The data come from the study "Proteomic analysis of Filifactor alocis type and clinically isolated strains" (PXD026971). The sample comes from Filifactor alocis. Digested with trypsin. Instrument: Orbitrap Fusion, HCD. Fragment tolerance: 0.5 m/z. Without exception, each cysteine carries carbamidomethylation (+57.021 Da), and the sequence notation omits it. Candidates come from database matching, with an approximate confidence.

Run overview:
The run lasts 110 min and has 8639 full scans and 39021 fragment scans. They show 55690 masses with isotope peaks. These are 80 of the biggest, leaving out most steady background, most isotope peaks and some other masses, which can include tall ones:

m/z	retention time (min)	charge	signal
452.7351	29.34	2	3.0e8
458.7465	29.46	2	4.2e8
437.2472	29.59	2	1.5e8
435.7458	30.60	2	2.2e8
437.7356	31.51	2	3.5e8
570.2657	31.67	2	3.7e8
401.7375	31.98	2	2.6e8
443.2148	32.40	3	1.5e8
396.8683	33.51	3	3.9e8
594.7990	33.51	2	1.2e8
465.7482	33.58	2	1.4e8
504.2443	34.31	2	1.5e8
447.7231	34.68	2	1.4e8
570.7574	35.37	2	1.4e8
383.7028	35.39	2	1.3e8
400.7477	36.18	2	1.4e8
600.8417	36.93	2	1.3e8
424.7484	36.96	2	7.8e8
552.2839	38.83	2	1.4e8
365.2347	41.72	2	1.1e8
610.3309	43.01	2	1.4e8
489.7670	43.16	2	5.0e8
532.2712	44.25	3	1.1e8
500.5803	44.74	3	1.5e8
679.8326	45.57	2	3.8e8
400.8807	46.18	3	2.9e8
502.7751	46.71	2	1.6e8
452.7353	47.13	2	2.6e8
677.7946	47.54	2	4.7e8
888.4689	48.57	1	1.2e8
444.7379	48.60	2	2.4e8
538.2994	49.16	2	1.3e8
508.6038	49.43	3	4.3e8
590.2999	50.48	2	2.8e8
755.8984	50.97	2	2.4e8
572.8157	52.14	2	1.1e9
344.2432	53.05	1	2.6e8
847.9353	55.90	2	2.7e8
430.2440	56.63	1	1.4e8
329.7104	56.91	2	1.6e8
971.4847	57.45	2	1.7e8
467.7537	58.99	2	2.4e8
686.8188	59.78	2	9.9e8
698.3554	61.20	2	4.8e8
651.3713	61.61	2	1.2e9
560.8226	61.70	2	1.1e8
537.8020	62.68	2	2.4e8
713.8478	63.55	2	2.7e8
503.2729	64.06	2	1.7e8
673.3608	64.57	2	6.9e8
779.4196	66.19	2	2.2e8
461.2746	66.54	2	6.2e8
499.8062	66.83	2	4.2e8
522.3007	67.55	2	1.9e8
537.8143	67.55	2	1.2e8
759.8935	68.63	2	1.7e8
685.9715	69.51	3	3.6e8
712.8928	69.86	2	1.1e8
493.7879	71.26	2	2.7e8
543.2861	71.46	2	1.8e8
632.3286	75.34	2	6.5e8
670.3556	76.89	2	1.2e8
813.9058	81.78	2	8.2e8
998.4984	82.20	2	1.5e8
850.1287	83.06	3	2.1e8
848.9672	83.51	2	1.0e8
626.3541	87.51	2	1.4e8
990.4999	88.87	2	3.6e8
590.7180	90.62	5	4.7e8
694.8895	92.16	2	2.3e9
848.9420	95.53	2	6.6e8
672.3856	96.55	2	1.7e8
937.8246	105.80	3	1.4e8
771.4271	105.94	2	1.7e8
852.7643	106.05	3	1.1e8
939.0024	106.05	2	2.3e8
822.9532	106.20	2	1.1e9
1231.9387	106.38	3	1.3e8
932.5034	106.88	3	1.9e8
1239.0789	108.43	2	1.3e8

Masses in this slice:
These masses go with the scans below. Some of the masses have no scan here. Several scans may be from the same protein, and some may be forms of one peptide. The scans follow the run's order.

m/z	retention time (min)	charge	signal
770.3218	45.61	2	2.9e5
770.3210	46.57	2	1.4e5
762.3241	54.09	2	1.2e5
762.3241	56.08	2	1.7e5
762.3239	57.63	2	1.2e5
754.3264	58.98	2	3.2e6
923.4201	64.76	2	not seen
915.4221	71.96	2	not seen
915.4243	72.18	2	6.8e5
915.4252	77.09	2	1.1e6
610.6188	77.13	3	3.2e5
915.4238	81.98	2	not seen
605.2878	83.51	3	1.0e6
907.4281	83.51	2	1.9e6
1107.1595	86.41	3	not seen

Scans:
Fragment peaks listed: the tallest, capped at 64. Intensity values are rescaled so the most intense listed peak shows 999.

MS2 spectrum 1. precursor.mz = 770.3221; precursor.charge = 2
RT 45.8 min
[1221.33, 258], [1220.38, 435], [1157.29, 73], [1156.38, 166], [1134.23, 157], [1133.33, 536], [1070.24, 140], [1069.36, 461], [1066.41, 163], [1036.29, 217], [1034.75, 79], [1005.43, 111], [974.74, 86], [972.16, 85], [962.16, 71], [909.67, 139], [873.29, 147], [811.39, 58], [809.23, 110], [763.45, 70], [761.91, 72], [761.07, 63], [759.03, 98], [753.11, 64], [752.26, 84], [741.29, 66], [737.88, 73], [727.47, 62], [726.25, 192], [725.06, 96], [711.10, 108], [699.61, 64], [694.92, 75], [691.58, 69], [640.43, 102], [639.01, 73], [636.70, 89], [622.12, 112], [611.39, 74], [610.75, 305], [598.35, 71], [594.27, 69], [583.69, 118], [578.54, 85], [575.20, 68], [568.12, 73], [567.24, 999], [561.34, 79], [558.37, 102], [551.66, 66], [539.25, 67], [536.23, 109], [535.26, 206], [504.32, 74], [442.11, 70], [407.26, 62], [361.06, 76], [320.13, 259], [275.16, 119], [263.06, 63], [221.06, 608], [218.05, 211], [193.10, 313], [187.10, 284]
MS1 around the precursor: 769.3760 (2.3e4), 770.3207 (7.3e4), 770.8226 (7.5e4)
Annotation: 567.24 = y9^2+, 221.06 = b2, 1133.33 = y9, 1220.38 = y10, 193.10 = a2, 610.75 = y10^2+, 320.13 = b3, 1221.33 = y10 iso1, 1036.29 = y8, 726.25 = y6, 1134.23 = y9 iso1, 873.29 = y7, 622.12 = y5-17, 558.37 = y9-18^2+, 504.32 = b5, 407.26 = b4
Sequences that fit:
  GYVSPYM(ox)STDM(ox)EK | very strong, 99%
Source protein: Chaperonin GroEL (groEL, D6GT67)

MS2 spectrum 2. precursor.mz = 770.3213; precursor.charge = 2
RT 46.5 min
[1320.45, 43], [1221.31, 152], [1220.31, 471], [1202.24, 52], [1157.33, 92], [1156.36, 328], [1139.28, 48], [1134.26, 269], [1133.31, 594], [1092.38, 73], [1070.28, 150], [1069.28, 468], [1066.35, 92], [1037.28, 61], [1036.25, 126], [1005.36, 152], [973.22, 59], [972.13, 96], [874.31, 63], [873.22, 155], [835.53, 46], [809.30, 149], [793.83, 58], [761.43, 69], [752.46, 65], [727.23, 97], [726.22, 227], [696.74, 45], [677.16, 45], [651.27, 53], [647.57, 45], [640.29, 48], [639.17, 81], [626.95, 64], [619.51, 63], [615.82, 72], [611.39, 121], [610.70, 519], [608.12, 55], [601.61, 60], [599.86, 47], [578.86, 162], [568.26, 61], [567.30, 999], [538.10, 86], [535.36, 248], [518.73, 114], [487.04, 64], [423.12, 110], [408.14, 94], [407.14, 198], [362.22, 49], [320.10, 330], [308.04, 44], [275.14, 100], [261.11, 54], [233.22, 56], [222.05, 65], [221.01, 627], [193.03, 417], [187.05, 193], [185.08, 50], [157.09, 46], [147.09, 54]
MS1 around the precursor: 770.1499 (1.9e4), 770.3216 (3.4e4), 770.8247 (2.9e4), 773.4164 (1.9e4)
Same precursor as scan 1. Shared peaks include scan 1's b4, y6, y7, y8, y9, y9^2+, y10 and y10^2+.
Annotation: 567.30 = y9^2+, 221.01 = b2, 1133.31 = y9, 610.70 = y10^2+, 1220.31 = y10, 193.03 = a2, 320.10 = b3, 1134.26 = y9 iso1, 726.22 = y6, 407.14 = b4, 873.22 = y7, 1221.31 = y10 iso1, 1036.25 = y8, 518.73 = y8^2+, 423.12 = y3, 727.23 = y6 iso1, 538.10 = y4, 639.17 = y5, 761.43 = p-18^2+, 874.31 = y7 iso1, 1037.28 = y8 iso1, 147.09 = y1, 651.27 = y11-18^2+
Sequences that fit:
  GYVSPYM(ox)STDM(ox)EK | very strong, 99%
Source protein: Chaperonin GroEL (groEL, D6GT67)

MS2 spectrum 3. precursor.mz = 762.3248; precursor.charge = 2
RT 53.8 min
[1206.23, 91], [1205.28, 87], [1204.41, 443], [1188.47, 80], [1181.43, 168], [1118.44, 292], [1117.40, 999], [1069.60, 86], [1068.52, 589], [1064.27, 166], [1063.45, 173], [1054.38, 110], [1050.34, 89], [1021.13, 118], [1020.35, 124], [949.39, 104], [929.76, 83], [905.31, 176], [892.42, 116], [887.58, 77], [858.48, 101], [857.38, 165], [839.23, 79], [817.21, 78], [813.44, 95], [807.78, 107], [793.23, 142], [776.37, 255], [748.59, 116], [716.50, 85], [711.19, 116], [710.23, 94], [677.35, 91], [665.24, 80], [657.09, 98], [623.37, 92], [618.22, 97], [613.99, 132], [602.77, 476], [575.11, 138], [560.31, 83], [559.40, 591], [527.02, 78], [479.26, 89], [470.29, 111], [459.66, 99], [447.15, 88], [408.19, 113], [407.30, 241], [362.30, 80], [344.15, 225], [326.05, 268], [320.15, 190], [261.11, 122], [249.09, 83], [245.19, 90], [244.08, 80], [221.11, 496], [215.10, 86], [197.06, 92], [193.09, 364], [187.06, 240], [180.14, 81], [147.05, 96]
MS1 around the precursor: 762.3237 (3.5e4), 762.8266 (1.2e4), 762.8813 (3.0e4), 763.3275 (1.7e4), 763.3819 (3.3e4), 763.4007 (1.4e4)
Compared with scan 2, the neutral mass is about 15.99 Da lighter. Recurring here: that scan's b2, b3 and y1. Shifted by that mass: that scan's y5 to 623.37, y6 to 710.23, y7 to 857.38, y8 to 1020.35, y9 to 1117.40.
Annotation: 1117.40 = y9, 559.40 = y9^2+, 221.11 = b2, 602.77 = y10^2+, 1204.41 = y10, 193.09 = a2, 1118.44 = y9 iso1, 407.30 = y3 or b4, 320.15 = b3, 857.38 = y7, 1020.35 = y8, 858.48 = y7 iso1, 147.05 = y1, 710.23 = y6, 623.37 = y5, 1205.28 = y10 iso1, 839.23 = y7-18
Sequences that fit:
  GYVSPYM(ox)STDMEK | very strong, 98%
Source protein: Chaperonin GroEL (groEL, D6GT67)

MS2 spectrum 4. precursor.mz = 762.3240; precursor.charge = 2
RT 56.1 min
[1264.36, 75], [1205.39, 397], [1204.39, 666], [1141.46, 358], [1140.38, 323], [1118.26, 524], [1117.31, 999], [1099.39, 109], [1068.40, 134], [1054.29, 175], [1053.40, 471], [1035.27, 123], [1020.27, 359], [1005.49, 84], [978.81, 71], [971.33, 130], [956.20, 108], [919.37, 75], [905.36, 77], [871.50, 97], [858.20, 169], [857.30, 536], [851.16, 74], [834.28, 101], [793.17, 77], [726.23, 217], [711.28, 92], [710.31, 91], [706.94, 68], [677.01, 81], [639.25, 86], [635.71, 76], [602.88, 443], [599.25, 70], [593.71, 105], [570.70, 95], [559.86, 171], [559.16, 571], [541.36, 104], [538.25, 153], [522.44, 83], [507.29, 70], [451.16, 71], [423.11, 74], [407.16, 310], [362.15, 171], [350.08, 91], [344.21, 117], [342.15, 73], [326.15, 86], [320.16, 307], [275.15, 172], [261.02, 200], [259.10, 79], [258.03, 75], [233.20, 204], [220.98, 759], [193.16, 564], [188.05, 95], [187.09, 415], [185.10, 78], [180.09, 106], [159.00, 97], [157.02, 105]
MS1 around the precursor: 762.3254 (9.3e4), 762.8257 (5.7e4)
The same precursor as scan 3, but 2 min later. A modification may sit on another residue here, which would move the fragments between the two sites. Recurring here: scan 3's b2, b3, y7, y8, y9, y9^2+, y10 and y10^2+.
Annotation: 1117.31 = y9, 220.98 = b2, 1204.39 = y10, 559.16 = y9^2+, 193.16 = a2, 857.30 = y7, 1118.26 = y9 iso1, 602.88 = y10^2+, 1205.39 = y10 iso1, 1020.27 = y8, 407.16 = b4, 320.16 = b3, 726.23 = y6, 858.20 = y7 iso1, 538.25 = y4, 1099.39 = y9-18, 593.71 = y10-18^2+, 639.25 = y5, 259.10 = y2-17, 258.03 = y2-18, 423.11 = y3
Sequences that fit:
  GYVSPYMSTDM(ox)EK | very strong, 99%
Source protein: Chaperonin GroEL (groEL, D6GT67)

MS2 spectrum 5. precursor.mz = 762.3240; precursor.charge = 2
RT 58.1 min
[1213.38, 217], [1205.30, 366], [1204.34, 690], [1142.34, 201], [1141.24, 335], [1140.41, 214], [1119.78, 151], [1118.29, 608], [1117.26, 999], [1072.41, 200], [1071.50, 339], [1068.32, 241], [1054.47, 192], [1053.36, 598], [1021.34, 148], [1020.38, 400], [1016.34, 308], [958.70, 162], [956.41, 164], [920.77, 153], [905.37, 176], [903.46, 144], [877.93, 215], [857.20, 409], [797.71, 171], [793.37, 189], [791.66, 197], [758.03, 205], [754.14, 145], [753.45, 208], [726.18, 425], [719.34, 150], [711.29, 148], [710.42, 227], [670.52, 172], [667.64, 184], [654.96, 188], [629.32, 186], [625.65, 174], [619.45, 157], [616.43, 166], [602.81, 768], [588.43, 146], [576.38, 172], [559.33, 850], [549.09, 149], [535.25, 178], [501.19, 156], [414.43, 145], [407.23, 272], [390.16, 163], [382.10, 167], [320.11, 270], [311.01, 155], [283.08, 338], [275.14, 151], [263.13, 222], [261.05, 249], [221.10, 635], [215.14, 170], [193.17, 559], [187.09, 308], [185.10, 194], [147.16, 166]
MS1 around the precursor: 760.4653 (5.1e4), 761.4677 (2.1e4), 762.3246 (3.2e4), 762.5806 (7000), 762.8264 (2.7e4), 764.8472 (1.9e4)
The same precursor as scan 4, but 2 min later. Recurring here: scan 4's b4, y6, y7, y8, y9, y9^2+, y10 and y10^2+.
Annotation: 1117.26 = y9, 559.33 = y9^2+, 602.81 = y10^2+, 1204.34 = y10, 221.10 = b2, 1118.29 = y9 iso1, 193.17 = a2, 726.18 = y6, 857.20 = y7, 1020.38 = y8, 1205.30 = y10 iso1, 407.23 = b4, 320.11 = b3, 753.45 = p-18^2+, 147.16 = y1, 1021.34 = y8 iso1
Sequences that fit:
  GYVSPYMSTDM(ox)EK | moderate, 80%
  GYVSPYM(ox)STDMEK | very weak, 20%
Source protein: Chaperonin GroEL (groEL, D6GT67)

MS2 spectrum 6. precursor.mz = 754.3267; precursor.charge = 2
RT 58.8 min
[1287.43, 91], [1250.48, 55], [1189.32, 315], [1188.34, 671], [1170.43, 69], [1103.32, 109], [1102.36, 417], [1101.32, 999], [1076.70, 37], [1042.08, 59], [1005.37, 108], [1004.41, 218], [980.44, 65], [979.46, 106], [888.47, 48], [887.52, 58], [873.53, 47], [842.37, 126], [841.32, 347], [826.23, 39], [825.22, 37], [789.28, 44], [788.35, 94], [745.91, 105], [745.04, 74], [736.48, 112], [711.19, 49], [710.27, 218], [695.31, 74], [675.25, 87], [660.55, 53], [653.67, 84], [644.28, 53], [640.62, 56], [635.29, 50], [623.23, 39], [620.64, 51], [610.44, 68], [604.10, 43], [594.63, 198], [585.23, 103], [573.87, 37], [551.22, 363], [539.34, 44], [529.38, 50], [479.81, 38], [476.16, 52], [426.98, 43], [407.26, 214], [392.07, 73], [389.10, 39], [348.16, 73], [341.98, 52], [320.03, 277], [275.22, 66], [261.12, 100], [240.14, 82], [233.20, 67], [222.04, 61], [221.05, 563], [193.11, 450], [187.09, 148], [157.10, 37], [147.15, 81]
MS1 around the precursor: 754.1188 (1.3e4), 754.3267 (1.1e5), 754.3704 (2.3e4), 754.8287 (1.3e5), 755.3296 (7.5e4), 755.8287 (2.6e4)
Compared with scan 4, the neutral mass is about 15.99 Da lighter. The peaks in common include scan 4's b2 and b3. Moved by the same mass: scan 4's y5 to 623.23, y6 to 710.27, y7 to 841.32, y8 to 1004.41, y9 to 1101.32.
Annotation: 1101.32 = y9, 1188.34 = y10, 221.05 = b2, 193.11 = a2, 1102.36 = y9 iso1, 551.22 = y9^2+, 841.32 = y7, 1189.32 = y10 iso1, 320.03 = b3, 710.27 = y6, 1004.41 = y8, 407.26 = y3 or b4, 594.63 = y10^2+, 842.37 = y7 iso1, 1005.37 = y8 iso1, 1287.43 = y11, 147.15 = y1, 1170.43 = y10-18, 644.28 = y11^2+, 476.16 = a5, 711.19 = y6 iso1, 623.23 = y5
Sequences that fit:
  GYVSPYMSTDMEK | very strong, 99%
Source protein: Chaperonin GroEL (groEL, D6GT67)

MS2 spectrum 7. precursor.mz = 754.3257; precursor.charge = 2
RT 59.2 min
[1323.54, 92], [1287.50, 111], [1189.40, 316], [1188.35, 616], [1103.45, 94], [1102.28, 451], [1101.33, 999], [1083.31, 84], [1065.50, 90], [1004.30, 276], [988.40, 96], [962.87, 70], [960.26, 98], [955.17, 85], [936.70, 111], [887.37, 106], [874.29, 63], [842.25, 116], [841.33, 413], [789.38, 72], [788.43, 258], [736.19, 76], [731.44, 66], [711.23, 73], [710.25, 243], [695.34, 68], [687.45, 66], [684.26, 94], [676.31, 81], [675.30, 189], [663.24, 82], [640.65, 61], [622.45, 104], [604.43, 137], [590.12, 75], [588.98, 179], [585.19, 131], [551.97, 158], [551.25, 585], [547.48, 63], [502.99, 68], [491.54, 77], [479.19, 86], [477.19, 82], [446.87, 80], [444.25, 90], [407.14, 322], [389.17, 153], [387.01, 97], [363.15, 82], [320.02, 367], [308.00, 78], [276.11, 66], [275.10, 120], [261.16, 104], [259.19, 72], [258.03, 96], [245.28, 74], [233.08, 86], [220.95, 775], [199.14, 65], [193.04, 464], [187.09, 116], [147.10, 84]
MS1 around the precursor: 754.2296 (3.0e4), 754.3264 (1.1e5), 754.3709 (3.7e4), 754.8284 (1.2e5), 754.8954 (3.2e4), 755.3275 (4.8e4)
Same precursor as scan 6 and at about the same time. Recurring here: that scan's y1, y6, y7, y8, y9, y9^2+, y10 and y11.
Annotation: 1101.33 = y9, 220.95 = b2, 1188.35 = y10, 551.25 = y9^2+, 193.04 = a2, 1102.28 = y9 iso1, 841.33 = y7, 320.02 = b3, 407.14 = y3 or b4, 1189.40 = y10 iso1, 1004.30 = y8, 710.25 = y6, 389.17 = b4-18 or y3-18, 842.25 = y7 iso1, 1287.50 = y11, 258.03 = y2-18, 1083.31 = b10-18 or y9-18, 147.10 = y1, 711.23 = y6 iso1
Sequences that fit:
  GYVSPYMSTDMEK | very strong, 99%
Source protein: Chaperonin GroEL (groEL, D6GT67)

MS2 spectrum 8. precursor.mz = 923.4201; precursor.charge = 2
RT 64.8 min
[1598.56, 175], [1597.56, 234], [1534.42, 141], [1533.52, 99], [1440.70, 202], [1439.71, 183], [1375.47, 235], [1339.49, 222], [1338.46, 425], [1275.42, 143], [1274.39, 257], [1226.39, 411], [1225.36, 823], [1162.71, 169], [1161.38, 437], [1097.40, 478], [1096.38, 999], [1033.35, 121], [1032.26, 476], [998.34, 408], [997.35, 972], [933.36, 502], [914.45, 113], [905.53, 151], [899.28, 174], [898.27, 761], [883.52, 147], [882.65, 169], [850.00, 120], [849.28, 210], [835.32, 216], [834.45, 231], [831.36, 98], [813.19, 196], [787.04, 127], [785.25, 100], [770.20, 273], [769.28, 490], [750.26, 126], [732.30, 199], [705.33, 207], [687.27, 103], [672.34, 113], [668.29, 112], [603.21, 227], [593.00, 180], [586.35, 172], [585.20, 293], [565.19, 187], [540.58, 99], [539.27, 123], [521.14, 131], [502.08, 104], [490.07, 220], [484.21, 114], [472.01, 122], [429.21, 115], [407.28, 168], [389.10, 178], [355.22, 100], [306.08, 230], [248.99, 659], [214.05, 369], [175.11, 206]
Annotation: 1096.38 = y9, 997.35 = y8, 1225.36 = y10, 898.27 = y7, 248.99 = b2, 769.28 = y6, 1097.40 = y9 iso1, 1338.46 = y11, 1226.39 = y10 iso1, 998.34 = y8 iso1, 770.20 = y6 iso1, 1597.56 = y14, 306.08 = b3, 603.21 = b6-18, 1339.49 = y11 iso1, 490.07 = b5-18, 849.28 = b8, 175.11 = y1, 1440.70 = y12 iso1, 732.30 = b7-18, 565.19 = y4, 1439.71 = y12, 389.10 = b4-18, 1598.56 = y14 iso1, 899.28 = y7 iso1, 750.26 = b7, 914.45 = p-18^2+, 831.36 = b8-18
Sequences that fit:
  TM(ox)GTTLEVVEGM(ox)QFDR | very strong, 99%
Source protein: Chaperonin GroEL (groEL, D6GT67)

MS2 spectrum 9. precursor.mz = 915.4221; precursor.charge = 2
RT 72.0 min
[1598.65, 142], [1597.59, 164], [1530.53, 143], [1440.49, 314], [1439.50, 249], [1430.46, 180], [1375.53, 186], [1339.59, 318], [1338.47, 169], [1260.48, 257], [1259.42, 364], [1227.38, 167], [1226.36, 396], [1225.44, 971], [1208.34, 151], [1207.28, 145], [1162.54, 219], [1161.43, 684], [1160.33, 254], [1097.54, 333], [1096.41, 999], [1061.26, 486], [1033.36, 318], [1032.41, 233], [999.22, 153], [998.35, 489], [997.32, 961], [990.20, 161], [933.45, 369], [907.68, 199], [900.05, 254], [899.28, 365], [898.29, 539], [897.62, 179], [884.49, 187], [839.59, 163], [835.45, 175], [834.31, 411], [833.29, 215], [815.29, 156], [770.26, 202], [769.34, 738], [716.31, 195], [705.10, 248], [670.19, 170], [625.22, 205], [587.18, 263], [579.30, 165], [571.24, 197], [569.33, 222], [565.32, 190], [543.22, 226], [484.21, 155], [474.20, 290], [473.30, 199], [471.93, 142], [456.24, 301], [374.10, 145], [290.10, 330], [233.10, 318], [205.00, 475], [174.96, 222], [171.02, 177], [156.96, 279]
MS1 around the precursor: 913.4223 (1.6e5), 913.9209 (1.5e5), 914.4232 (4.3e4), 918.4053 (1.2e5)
Relative to scan 8, the neutral mass is about 16.00 Da lighter. Recurring here: that scan's y6, y7, y8, y9, y10, y11, y12 and y14. Moved by the same mass: that scan's b2 to 233.10, b8 to 833.29.
Annotation: 1096.41 = y9, 1225.44 = y10, 997.32 = y8, 769.34 = y6, 898.29 = y7, 998.35 = y8 iso1, 205.00 = a2, 1226.36 = y10 iso1, 899.28 = y7 iso1, 1097.54 = y9 iso1, 290.10 = y2, 233.10 = b2, 474.20 = b5-18, 156.96 = y1-18, 587.18 = b6-18, 1439.50 = y12, 174.96 = y1, 833.29 = b8, 770.26 = y6 iso1, 716.31 = b7-18, 565.32 = y4, 1375.53 = b13-18, 1338.47 = y11, 1597.59 = y14, 815.29 = b8-18, 374.10 = b4-17, 1598.65 = y14 iso1
Sequences that fit:
  TMGTTLEVVEGM(ox)QFDR | very strong, 99%
Source protein: Chaperonin GroEL (groEL, D6GT67)

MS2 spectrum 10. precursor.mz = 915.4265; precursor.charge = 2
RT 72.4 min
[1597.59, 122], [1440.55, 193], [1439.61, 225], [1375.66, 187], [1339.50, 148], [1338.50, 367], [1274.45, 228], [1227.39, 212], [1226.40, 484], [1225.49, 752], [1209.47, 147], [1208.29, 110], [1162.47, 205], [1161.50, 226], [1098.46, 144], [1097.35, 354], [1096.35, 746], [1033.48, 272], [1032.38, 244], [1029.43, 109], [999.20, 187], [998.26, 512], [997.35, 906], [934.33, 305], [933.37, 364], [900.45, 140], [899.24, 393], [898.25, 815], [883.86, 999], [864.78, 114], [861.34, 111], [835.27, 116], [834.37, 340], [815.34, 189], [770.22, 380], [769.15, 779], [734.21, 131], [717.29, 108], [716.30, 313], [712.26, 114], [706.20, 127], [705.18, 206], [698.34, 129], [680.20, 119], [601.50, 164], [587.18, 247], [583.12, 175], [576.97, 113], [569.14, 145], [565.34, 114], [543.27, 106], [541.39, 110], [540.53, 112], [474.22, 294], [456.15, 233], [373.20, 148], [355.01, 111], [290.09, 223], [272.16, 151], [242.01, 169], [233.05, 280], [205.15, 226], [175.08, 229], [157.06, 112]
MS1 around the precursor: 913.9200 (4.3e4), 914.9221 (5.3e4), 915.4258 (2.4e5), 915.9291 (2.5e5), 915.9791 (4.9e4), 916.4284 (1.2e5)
Same precursor as scan 9 and at about the same time. Shared peaks include that scan's y6, y7, y8, y9, y10, y11, y12 and y14.
Annotation: 997.35 = y8, 898.25 = y7, 769.15 = y6, 1225.49 = y10, 1096.35 = y9, 998.26 = y8 iso1, 1226.40 = y10 iso1, 899.24 = y7 iso1, 770.22 = y6 iso1, 1338.50 = y11, 1097.35 = y9 iso1, 716.30 = b7-18, 474.22 = b5-18, 233.05 = b2, 587.18 = b6-18, 175.08 = y1, 205.15 = a2, 1439.61 = y12, 290.09 = y2 or b3, 1440.55 = y12 iso1, 815.34 = b8-18, 1339.50 = y11 iso1, 373.20 = b4-18, 734.21 = b7, 1597.59 = y14, 864.78 = y15^2+, 712.26 = y5, 157.06 = y1-18, 717.29 = b7-18 iso1
Sequences that fit:
  TMGTTLEVVEGM(ox)QFDR | very strong, 99%
Source protein: Chaperonin GroEL (groEL, D6GT67)

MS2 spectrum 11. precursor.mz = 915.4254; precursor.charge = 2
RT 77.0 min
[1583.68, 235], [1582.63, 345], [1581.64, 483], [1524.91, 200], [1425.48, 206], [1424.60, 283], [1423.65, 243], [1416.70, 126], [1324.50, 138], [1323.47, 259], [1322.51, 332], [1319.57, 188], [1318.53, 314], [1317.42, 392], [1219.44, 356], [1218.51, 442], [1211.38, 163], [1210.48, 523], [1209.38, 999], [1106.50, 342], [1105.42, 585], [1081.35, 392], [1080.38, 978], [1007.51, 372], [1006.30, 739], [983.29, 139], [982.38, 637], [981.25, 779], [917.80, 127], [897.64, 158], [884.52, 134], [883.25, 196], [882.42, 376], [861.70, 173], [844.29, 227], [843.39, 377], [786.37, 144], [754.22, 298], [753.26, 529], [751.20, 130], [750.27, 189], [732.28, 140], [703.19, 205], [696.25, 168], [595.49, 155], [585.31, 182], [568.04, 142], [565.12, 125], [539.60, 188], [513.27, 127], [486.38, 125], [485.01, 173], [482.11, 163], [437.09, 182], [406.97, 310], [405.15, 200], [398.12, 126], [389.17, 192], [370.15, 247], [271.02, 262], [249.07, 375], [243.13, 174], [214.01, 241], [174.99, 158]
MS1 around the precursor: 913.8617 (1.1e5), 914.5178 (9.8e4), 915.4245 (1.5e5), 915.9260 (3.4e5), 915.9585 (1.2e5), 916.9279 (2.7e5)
Relative to scan 8, the neutral mass is about 15.99 Da lighter. Recurring here: scan 8's b2, b7, y1 and y4. Shifted by that mass: scan 8's y6 to 753.26, y7 to 882.42, y8 to 981.25, y9 to 1080.38, y10 to 1209.38.
Annotation: 1209.38 = y10, 1080.38 = y9, 981.25 = y8, 753.26 = y6, 1210.48 = y10 iso1, 1581.64 = y14, 1081.35 = y9 iso1, 882.42 = y7, 249.07 = b2, 1582.63 = y14 iso1, 1322.51 = y11, 406.97 = b4, 754.22 = y6 iso1, 1323.47 = y11 iso1, 1423.65 = y12, 883.25 = y7 iso1, 389.17 = b4-18, 750.27 = b7, 437.09 = y3, 696.25 = y5, 174.99 = y1, 732.28 = b7-18, 565.12 = y4
Sequences that fit:
  TM(ox)GTTLEVVEGMQFDR | very strong, 99%
Source protein: Chaperonin GroEL (groEL, D6GT67)

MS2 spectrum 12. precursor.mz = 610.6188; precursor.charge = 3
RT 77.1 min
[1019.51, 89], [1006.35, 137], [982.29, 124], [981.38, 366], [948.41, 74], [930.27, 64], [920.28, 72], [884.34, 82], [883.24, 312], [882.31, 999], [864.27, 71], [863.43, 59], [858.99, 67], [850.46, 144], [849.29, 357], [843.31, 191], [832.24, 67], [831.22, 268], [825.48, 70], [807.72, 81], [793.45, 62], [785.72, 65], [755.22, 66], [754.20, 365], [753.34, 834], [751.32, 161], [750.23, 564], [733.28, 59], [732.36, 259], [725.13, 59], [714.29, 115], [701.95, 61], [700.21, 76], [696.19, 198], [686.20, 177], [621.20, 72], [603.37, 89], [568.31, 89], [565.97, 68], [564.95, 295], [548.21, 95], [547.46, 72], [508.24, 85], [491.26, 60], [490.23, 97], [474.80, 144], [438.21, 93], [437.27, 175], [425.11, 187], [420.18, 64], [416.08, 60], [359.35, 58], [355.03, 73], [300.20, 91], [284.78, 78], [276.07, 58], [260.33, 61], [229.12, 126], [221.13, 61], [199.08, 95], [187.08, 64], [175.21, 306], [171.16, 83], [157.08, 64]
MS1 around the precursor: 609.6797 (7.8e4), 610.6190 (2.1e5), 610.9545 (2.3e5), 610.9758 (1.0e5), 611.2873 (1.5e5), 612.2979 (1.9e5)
The same neutral mass as scan 11, in a different charge state and at about the same time. The peaks in common include scan 11's b7, y1, y3, y5, y6, y7 and y8.
Annotation: 882.31 = y7, 753.34 = y6, 750.23 = b7, 981.38 = y8, 754.20 = y6 iso1, 849.29 = b8, 883.24 = y7 iso1, 175.21 = y1, 732.36 = b7-18, 696.19 = y5, 425.11 = b8^2+, 437.27 = y3, 751.32 = b7 iso1, 474.80 = b9^2+, 850.46 = b8 iso1, 982.29 = y8 iso1, 490.23 = b5-18, 548.21 = y4-17, 603.37 = b6-18, 508.24 = b5, 948.41 = b9, 621.20 = b6, 864.27 = y7-18, 420.18 = y3-17, 157.08 = y1-18, 221.13 = a2, 733.28 = b7-18 iso1
Sequences that fit:
  TM(ox)GTTLEVVEGMQFDR | very strong, 99%
Source protein: Chaperonin GroEL (groEL, D6GT67)

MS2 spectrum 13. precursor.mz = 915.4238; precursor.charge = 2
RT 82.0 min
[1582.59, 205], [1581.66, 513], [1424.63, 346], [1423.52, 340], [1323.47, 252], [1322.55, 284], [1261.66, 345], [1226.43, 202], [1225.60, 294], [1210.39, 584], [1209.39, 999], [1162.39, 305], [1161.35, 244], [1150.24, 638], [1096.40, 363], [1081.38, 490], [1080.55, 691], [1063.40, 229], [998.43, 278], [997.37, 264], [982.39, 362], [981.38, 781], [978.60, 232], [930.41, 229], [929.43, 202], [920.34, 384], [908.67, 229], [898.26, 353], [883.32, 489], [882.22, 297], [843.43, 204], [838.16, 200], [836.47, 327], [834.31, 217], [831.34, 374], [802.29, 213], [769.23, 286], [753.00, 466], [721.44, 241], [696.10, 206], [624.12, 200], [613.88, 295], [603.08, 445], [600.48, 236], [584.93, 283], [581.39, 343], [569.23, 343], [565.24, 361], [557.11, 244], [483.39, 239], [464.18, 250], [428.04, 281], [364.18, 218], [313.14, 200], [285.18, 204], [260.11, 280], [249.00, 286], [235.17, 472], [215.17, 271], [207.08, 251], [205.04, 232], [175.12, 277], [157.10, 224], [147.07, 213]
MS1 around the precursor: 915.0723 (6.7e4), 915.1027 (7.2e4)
Same neutral mass as scan 12, at another charge, but 5 min later. The peaks in common include scan 12's y1, y5, y6, y7 and y8.
Annotation: 1209.39 = y10, 981.38 = y8, 1080.55 = y9, 1210.39 = y10 iso1, 1581.66 = y14, 1081.38 = y9 iso1, 753.00 = y6, 603.08 = b6-18, 831.34 = b8-18, 982.39 = y8 iso1, 565.24 = y4, 1424.63 = y12 iso1, 1423.52 = y12, 882.22 = y7, 249.00 = b2, 1322.55 = y11, 175.12 = y1, 1323.47 = y11 iso1, 930.41 = b9-18, 1063.40 = y9-17, 157.10 = y1-18, 696.10 = y5, 1582.59 = y14 iso1
Sequences that fit:
  TM(ox)GTTLEVVEGMQFDR | very strong, 99%
Source protein: Chaperonin GroEL (groEL, D6GT67)

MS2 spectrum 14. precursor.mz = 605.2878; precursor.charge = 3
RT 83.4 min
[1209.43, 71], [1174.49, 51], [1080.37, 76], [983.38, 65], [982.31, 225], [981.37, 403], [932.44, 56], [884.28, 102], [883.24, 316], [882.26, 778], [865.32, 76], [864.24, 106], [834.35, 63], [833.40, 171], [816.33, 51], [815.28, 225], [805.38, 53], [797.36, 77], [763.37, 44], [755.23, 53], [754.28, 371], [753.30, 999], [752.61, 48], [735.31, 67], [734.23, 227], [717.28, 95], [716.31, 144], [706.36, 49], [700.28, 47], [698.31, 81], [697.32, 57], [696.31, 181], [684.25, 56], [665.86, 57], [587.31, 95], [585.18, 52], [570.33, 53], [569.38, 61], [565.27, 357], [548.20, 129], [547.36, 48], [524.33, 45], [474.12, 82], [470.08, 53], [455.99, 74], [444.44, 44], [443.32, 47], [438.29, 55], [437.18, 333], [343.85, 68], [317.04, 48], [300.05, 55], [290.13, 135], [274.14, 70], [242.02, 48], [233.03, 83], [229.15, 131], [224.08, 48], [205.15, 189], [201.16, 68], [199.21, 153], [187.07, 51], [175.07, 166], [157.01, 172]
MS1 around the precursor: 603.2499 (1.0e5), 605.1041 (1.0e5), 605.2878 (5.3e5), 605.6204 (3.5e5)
Against scan 9, the neutral mass is about 15.99 Da lighter. Shared peaks include that scan's b2, b8, y1 and y4. Shifted by that mass: scan 9's y6 to 753.30, y7 to 882.26, y8 to 981.37, y9 to 1080.37, y10 to 1209.43.
Annotation: 753.30 = y6, 882.26 = y7, 981.37 = y8, 754.28 = y6 iso1, 565.27 = y4, 437.18 = y3, 883.24 = y7 iso1, 734.23 = b7, 982.31 = y8 iso1, 815.28 = b8-18, 205.15 = a2, 696.31 = y5, 157.01 = y1-18, 833.40 = b8, 175.07 = y1, 716.31 = b7-18, 290.13 = y2 or b3, 548.20 = y4-17, 864.24 = y7-18, 587.31 = b6-18, 233.03 = b2, 474.12 = b5-18, 1080.37 = y9, 1209.43 = y10, 834.35 = b8 iso1, 697.32 = y5 iso1, 932.44 = b9, 438.29 = y3 iso1, 816.33 = b8-18 iso1, 706.36 = a7
Sequences that fit:
  TMGTTLEVVEGMQFDR | very strong, 99%
Source protein: Chaperonin GroEL (groEL, D6GT67)

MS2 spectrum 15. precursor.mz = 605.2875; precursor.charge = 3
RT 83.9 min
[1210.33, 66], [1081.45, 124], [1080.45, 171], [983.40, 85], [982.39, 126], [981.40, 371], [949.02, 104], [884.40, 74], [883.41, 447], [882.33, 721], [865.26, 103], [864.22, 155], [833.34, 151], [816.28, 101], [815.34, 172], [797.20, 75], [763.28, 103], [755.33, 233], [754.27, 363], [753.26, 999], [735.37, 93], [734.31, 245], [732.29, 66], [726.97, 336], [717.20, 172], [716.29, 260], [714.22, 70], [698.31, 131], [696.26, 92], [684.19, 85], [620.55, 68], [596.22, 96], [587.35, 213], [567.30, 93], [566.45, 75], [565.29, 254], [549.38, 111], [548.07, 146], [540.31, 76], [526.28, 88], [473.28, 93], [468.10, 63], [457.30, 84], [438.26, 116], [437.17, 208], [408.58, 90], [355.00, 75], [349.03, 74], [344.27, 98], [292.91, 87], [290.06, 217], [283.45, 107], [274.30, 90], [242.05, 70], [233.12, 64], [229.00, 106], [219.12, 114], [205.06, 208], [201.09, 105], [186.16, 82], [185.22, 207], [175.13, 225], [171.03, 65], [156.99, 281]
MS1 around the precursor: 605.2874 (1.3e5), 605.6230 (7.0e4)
The same precursor as scan 14 and at about the same time. The peaks in common include that scan's y1, y3, y4, y5, y6, y7, y8 and y9.
Annotation: 753.26 = y6, 882.33 = y7, 883.41 = y7 iso1, 981.40 = y8, 754.27 = y6 iso1, 156.99 = y1-18, 716.29 = b7-18, 565.29 = y4, 734.31 = b7, 175.13 = y1, 290.06 = y2 or b3, 437.17 = y3, 205.06 = a2, 815.34 = b8-18, 1080.45 = y9, 833.34 = b8, 982.39 = y8 iso1, 1081.45 = y9 iso1, 219.12 = y3^2+, 763.28 = y13^2+ or b14^2+, 816.28 = b8-18 iso1, 596.22 = y10-18^2+, 735.37 = b7 iso1, 696.26 = y5, 566.45 = y4 iso1, 233.12 = b2
Sequences that fit:
  TMGTTLEVVEGMQFDR | very strong, 99%
Source protein: Chaperonin GroEL (groEL, D6GT67)

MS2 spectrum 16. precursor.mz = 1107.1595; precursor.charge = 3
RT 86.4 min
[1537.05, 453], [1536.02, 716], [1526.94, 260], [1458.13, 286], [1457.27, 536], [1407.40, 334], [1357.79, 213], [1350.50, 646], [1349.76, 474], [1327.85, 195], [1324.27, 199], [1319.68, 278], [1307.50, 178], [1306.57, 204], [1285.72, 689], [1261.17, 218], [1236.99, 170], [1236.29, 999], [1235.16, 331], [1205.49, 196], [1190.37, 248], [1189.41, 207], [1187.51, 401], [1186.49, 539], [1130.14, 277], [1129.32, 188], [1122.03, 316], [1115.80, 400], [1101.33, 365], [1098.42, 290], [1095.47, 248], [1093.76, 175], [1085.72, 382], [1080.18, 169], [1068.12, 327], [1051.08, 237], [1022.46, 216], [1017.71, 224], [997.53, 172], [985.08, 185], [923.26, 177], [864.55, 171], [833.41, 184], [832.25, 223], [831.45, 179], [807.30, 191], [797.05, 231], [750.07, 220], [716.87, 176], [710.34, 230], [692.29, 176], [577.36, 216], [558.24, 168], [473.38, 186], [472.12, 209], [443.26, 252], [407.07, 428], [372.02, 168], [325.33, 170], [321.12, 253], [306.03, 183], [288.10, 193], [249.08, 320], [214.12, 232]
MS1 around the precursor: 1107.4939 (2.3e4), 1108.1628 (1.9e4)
Against scan 8, the neutral mass is about 1473.63 Da heavier. Shared peaks include that scan's b2, b3 and b7.
Annotation: 1236.29 = y21^2+, 1536.02 = y27^2+, 1285.72 = y22^2+, 1350.50 = y23^2+, 1186.49 = y20^2+, 1457.27 = y25^2+ or b26^2+, 407.07 = y3 or b4, 1101.33 = y9, 249.08 = b2, 1122.03 = y19^2+, 710.34 = y6, 832.25 = y14^2+, 750.07 = b7, 288.10 = b3-18, 306.03 = b3, 831.45 = b8-18, 692.29 = y6-18, 1093.76 = y18^2+
Sequences that fit:
  TM(ox)GTTLEVVEGMQ(deam)FDRGYVSPYMSTDMEK | moderate, 65%
Source protein: Chaperonin GroEL (groEL, D6GT67), if the peptide is right

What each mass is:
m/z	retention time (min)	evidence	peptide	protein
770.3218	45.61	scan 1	GYVSPYM(ox)STDM(ox)EK	groEL
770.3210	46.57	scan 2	GYVSPYM(ox)STDM(ox)EK	groEL
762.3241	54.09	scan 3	GYVSPYM(ox)STDMEK	groEL
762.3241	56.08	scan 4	GYVSPYMSTDM(ox)EK	groEL
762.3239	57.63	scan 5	GYVSPYMSTDM(ox)EK (site uncertain)	groEL
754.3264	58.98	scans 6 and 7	GYVSPYMSTDMEK	groEL
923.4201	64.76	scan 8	TM(ox)GTTLEVVEGM(ox)QFDR	groEL
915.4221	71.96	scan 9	TMGTTLEVVEGM(ox)QFDR	groEL
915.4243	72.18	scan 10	TMGTTLEVVEGM(ox)QFDR	groEL
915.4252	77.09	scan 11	TM(ox)GTTLEVVEGMQFDR	groEL
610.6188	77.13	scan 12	TM(ox)GTTLEVVEGMQFDR	groEL
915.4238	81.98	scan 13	TM(ox)GTTLEVVEGMQFDR	groEL
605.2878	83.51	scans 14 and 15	TMGTTLEVVEGMQFDR	groEL
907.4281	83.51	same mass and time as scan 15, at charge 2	TMGTTLEVVEGMQFDR	groEL
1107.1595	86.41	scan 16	TM(ox)GTTLEVVEGMQ(deam)FDRGYVSPYMSTDMEK (uncertain)	groEL, if the peptide is right

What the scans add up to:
- Scans 1, 2, 3, 4, 5, 6, 7, 8, 9, 10, 11, 12, 13, 14 and 15: 2 peptides of Chaperonin GroEL (groEL, D6GT67). These scans cover residues 180-208 of its 540 residues. Scan 16 may belong here too.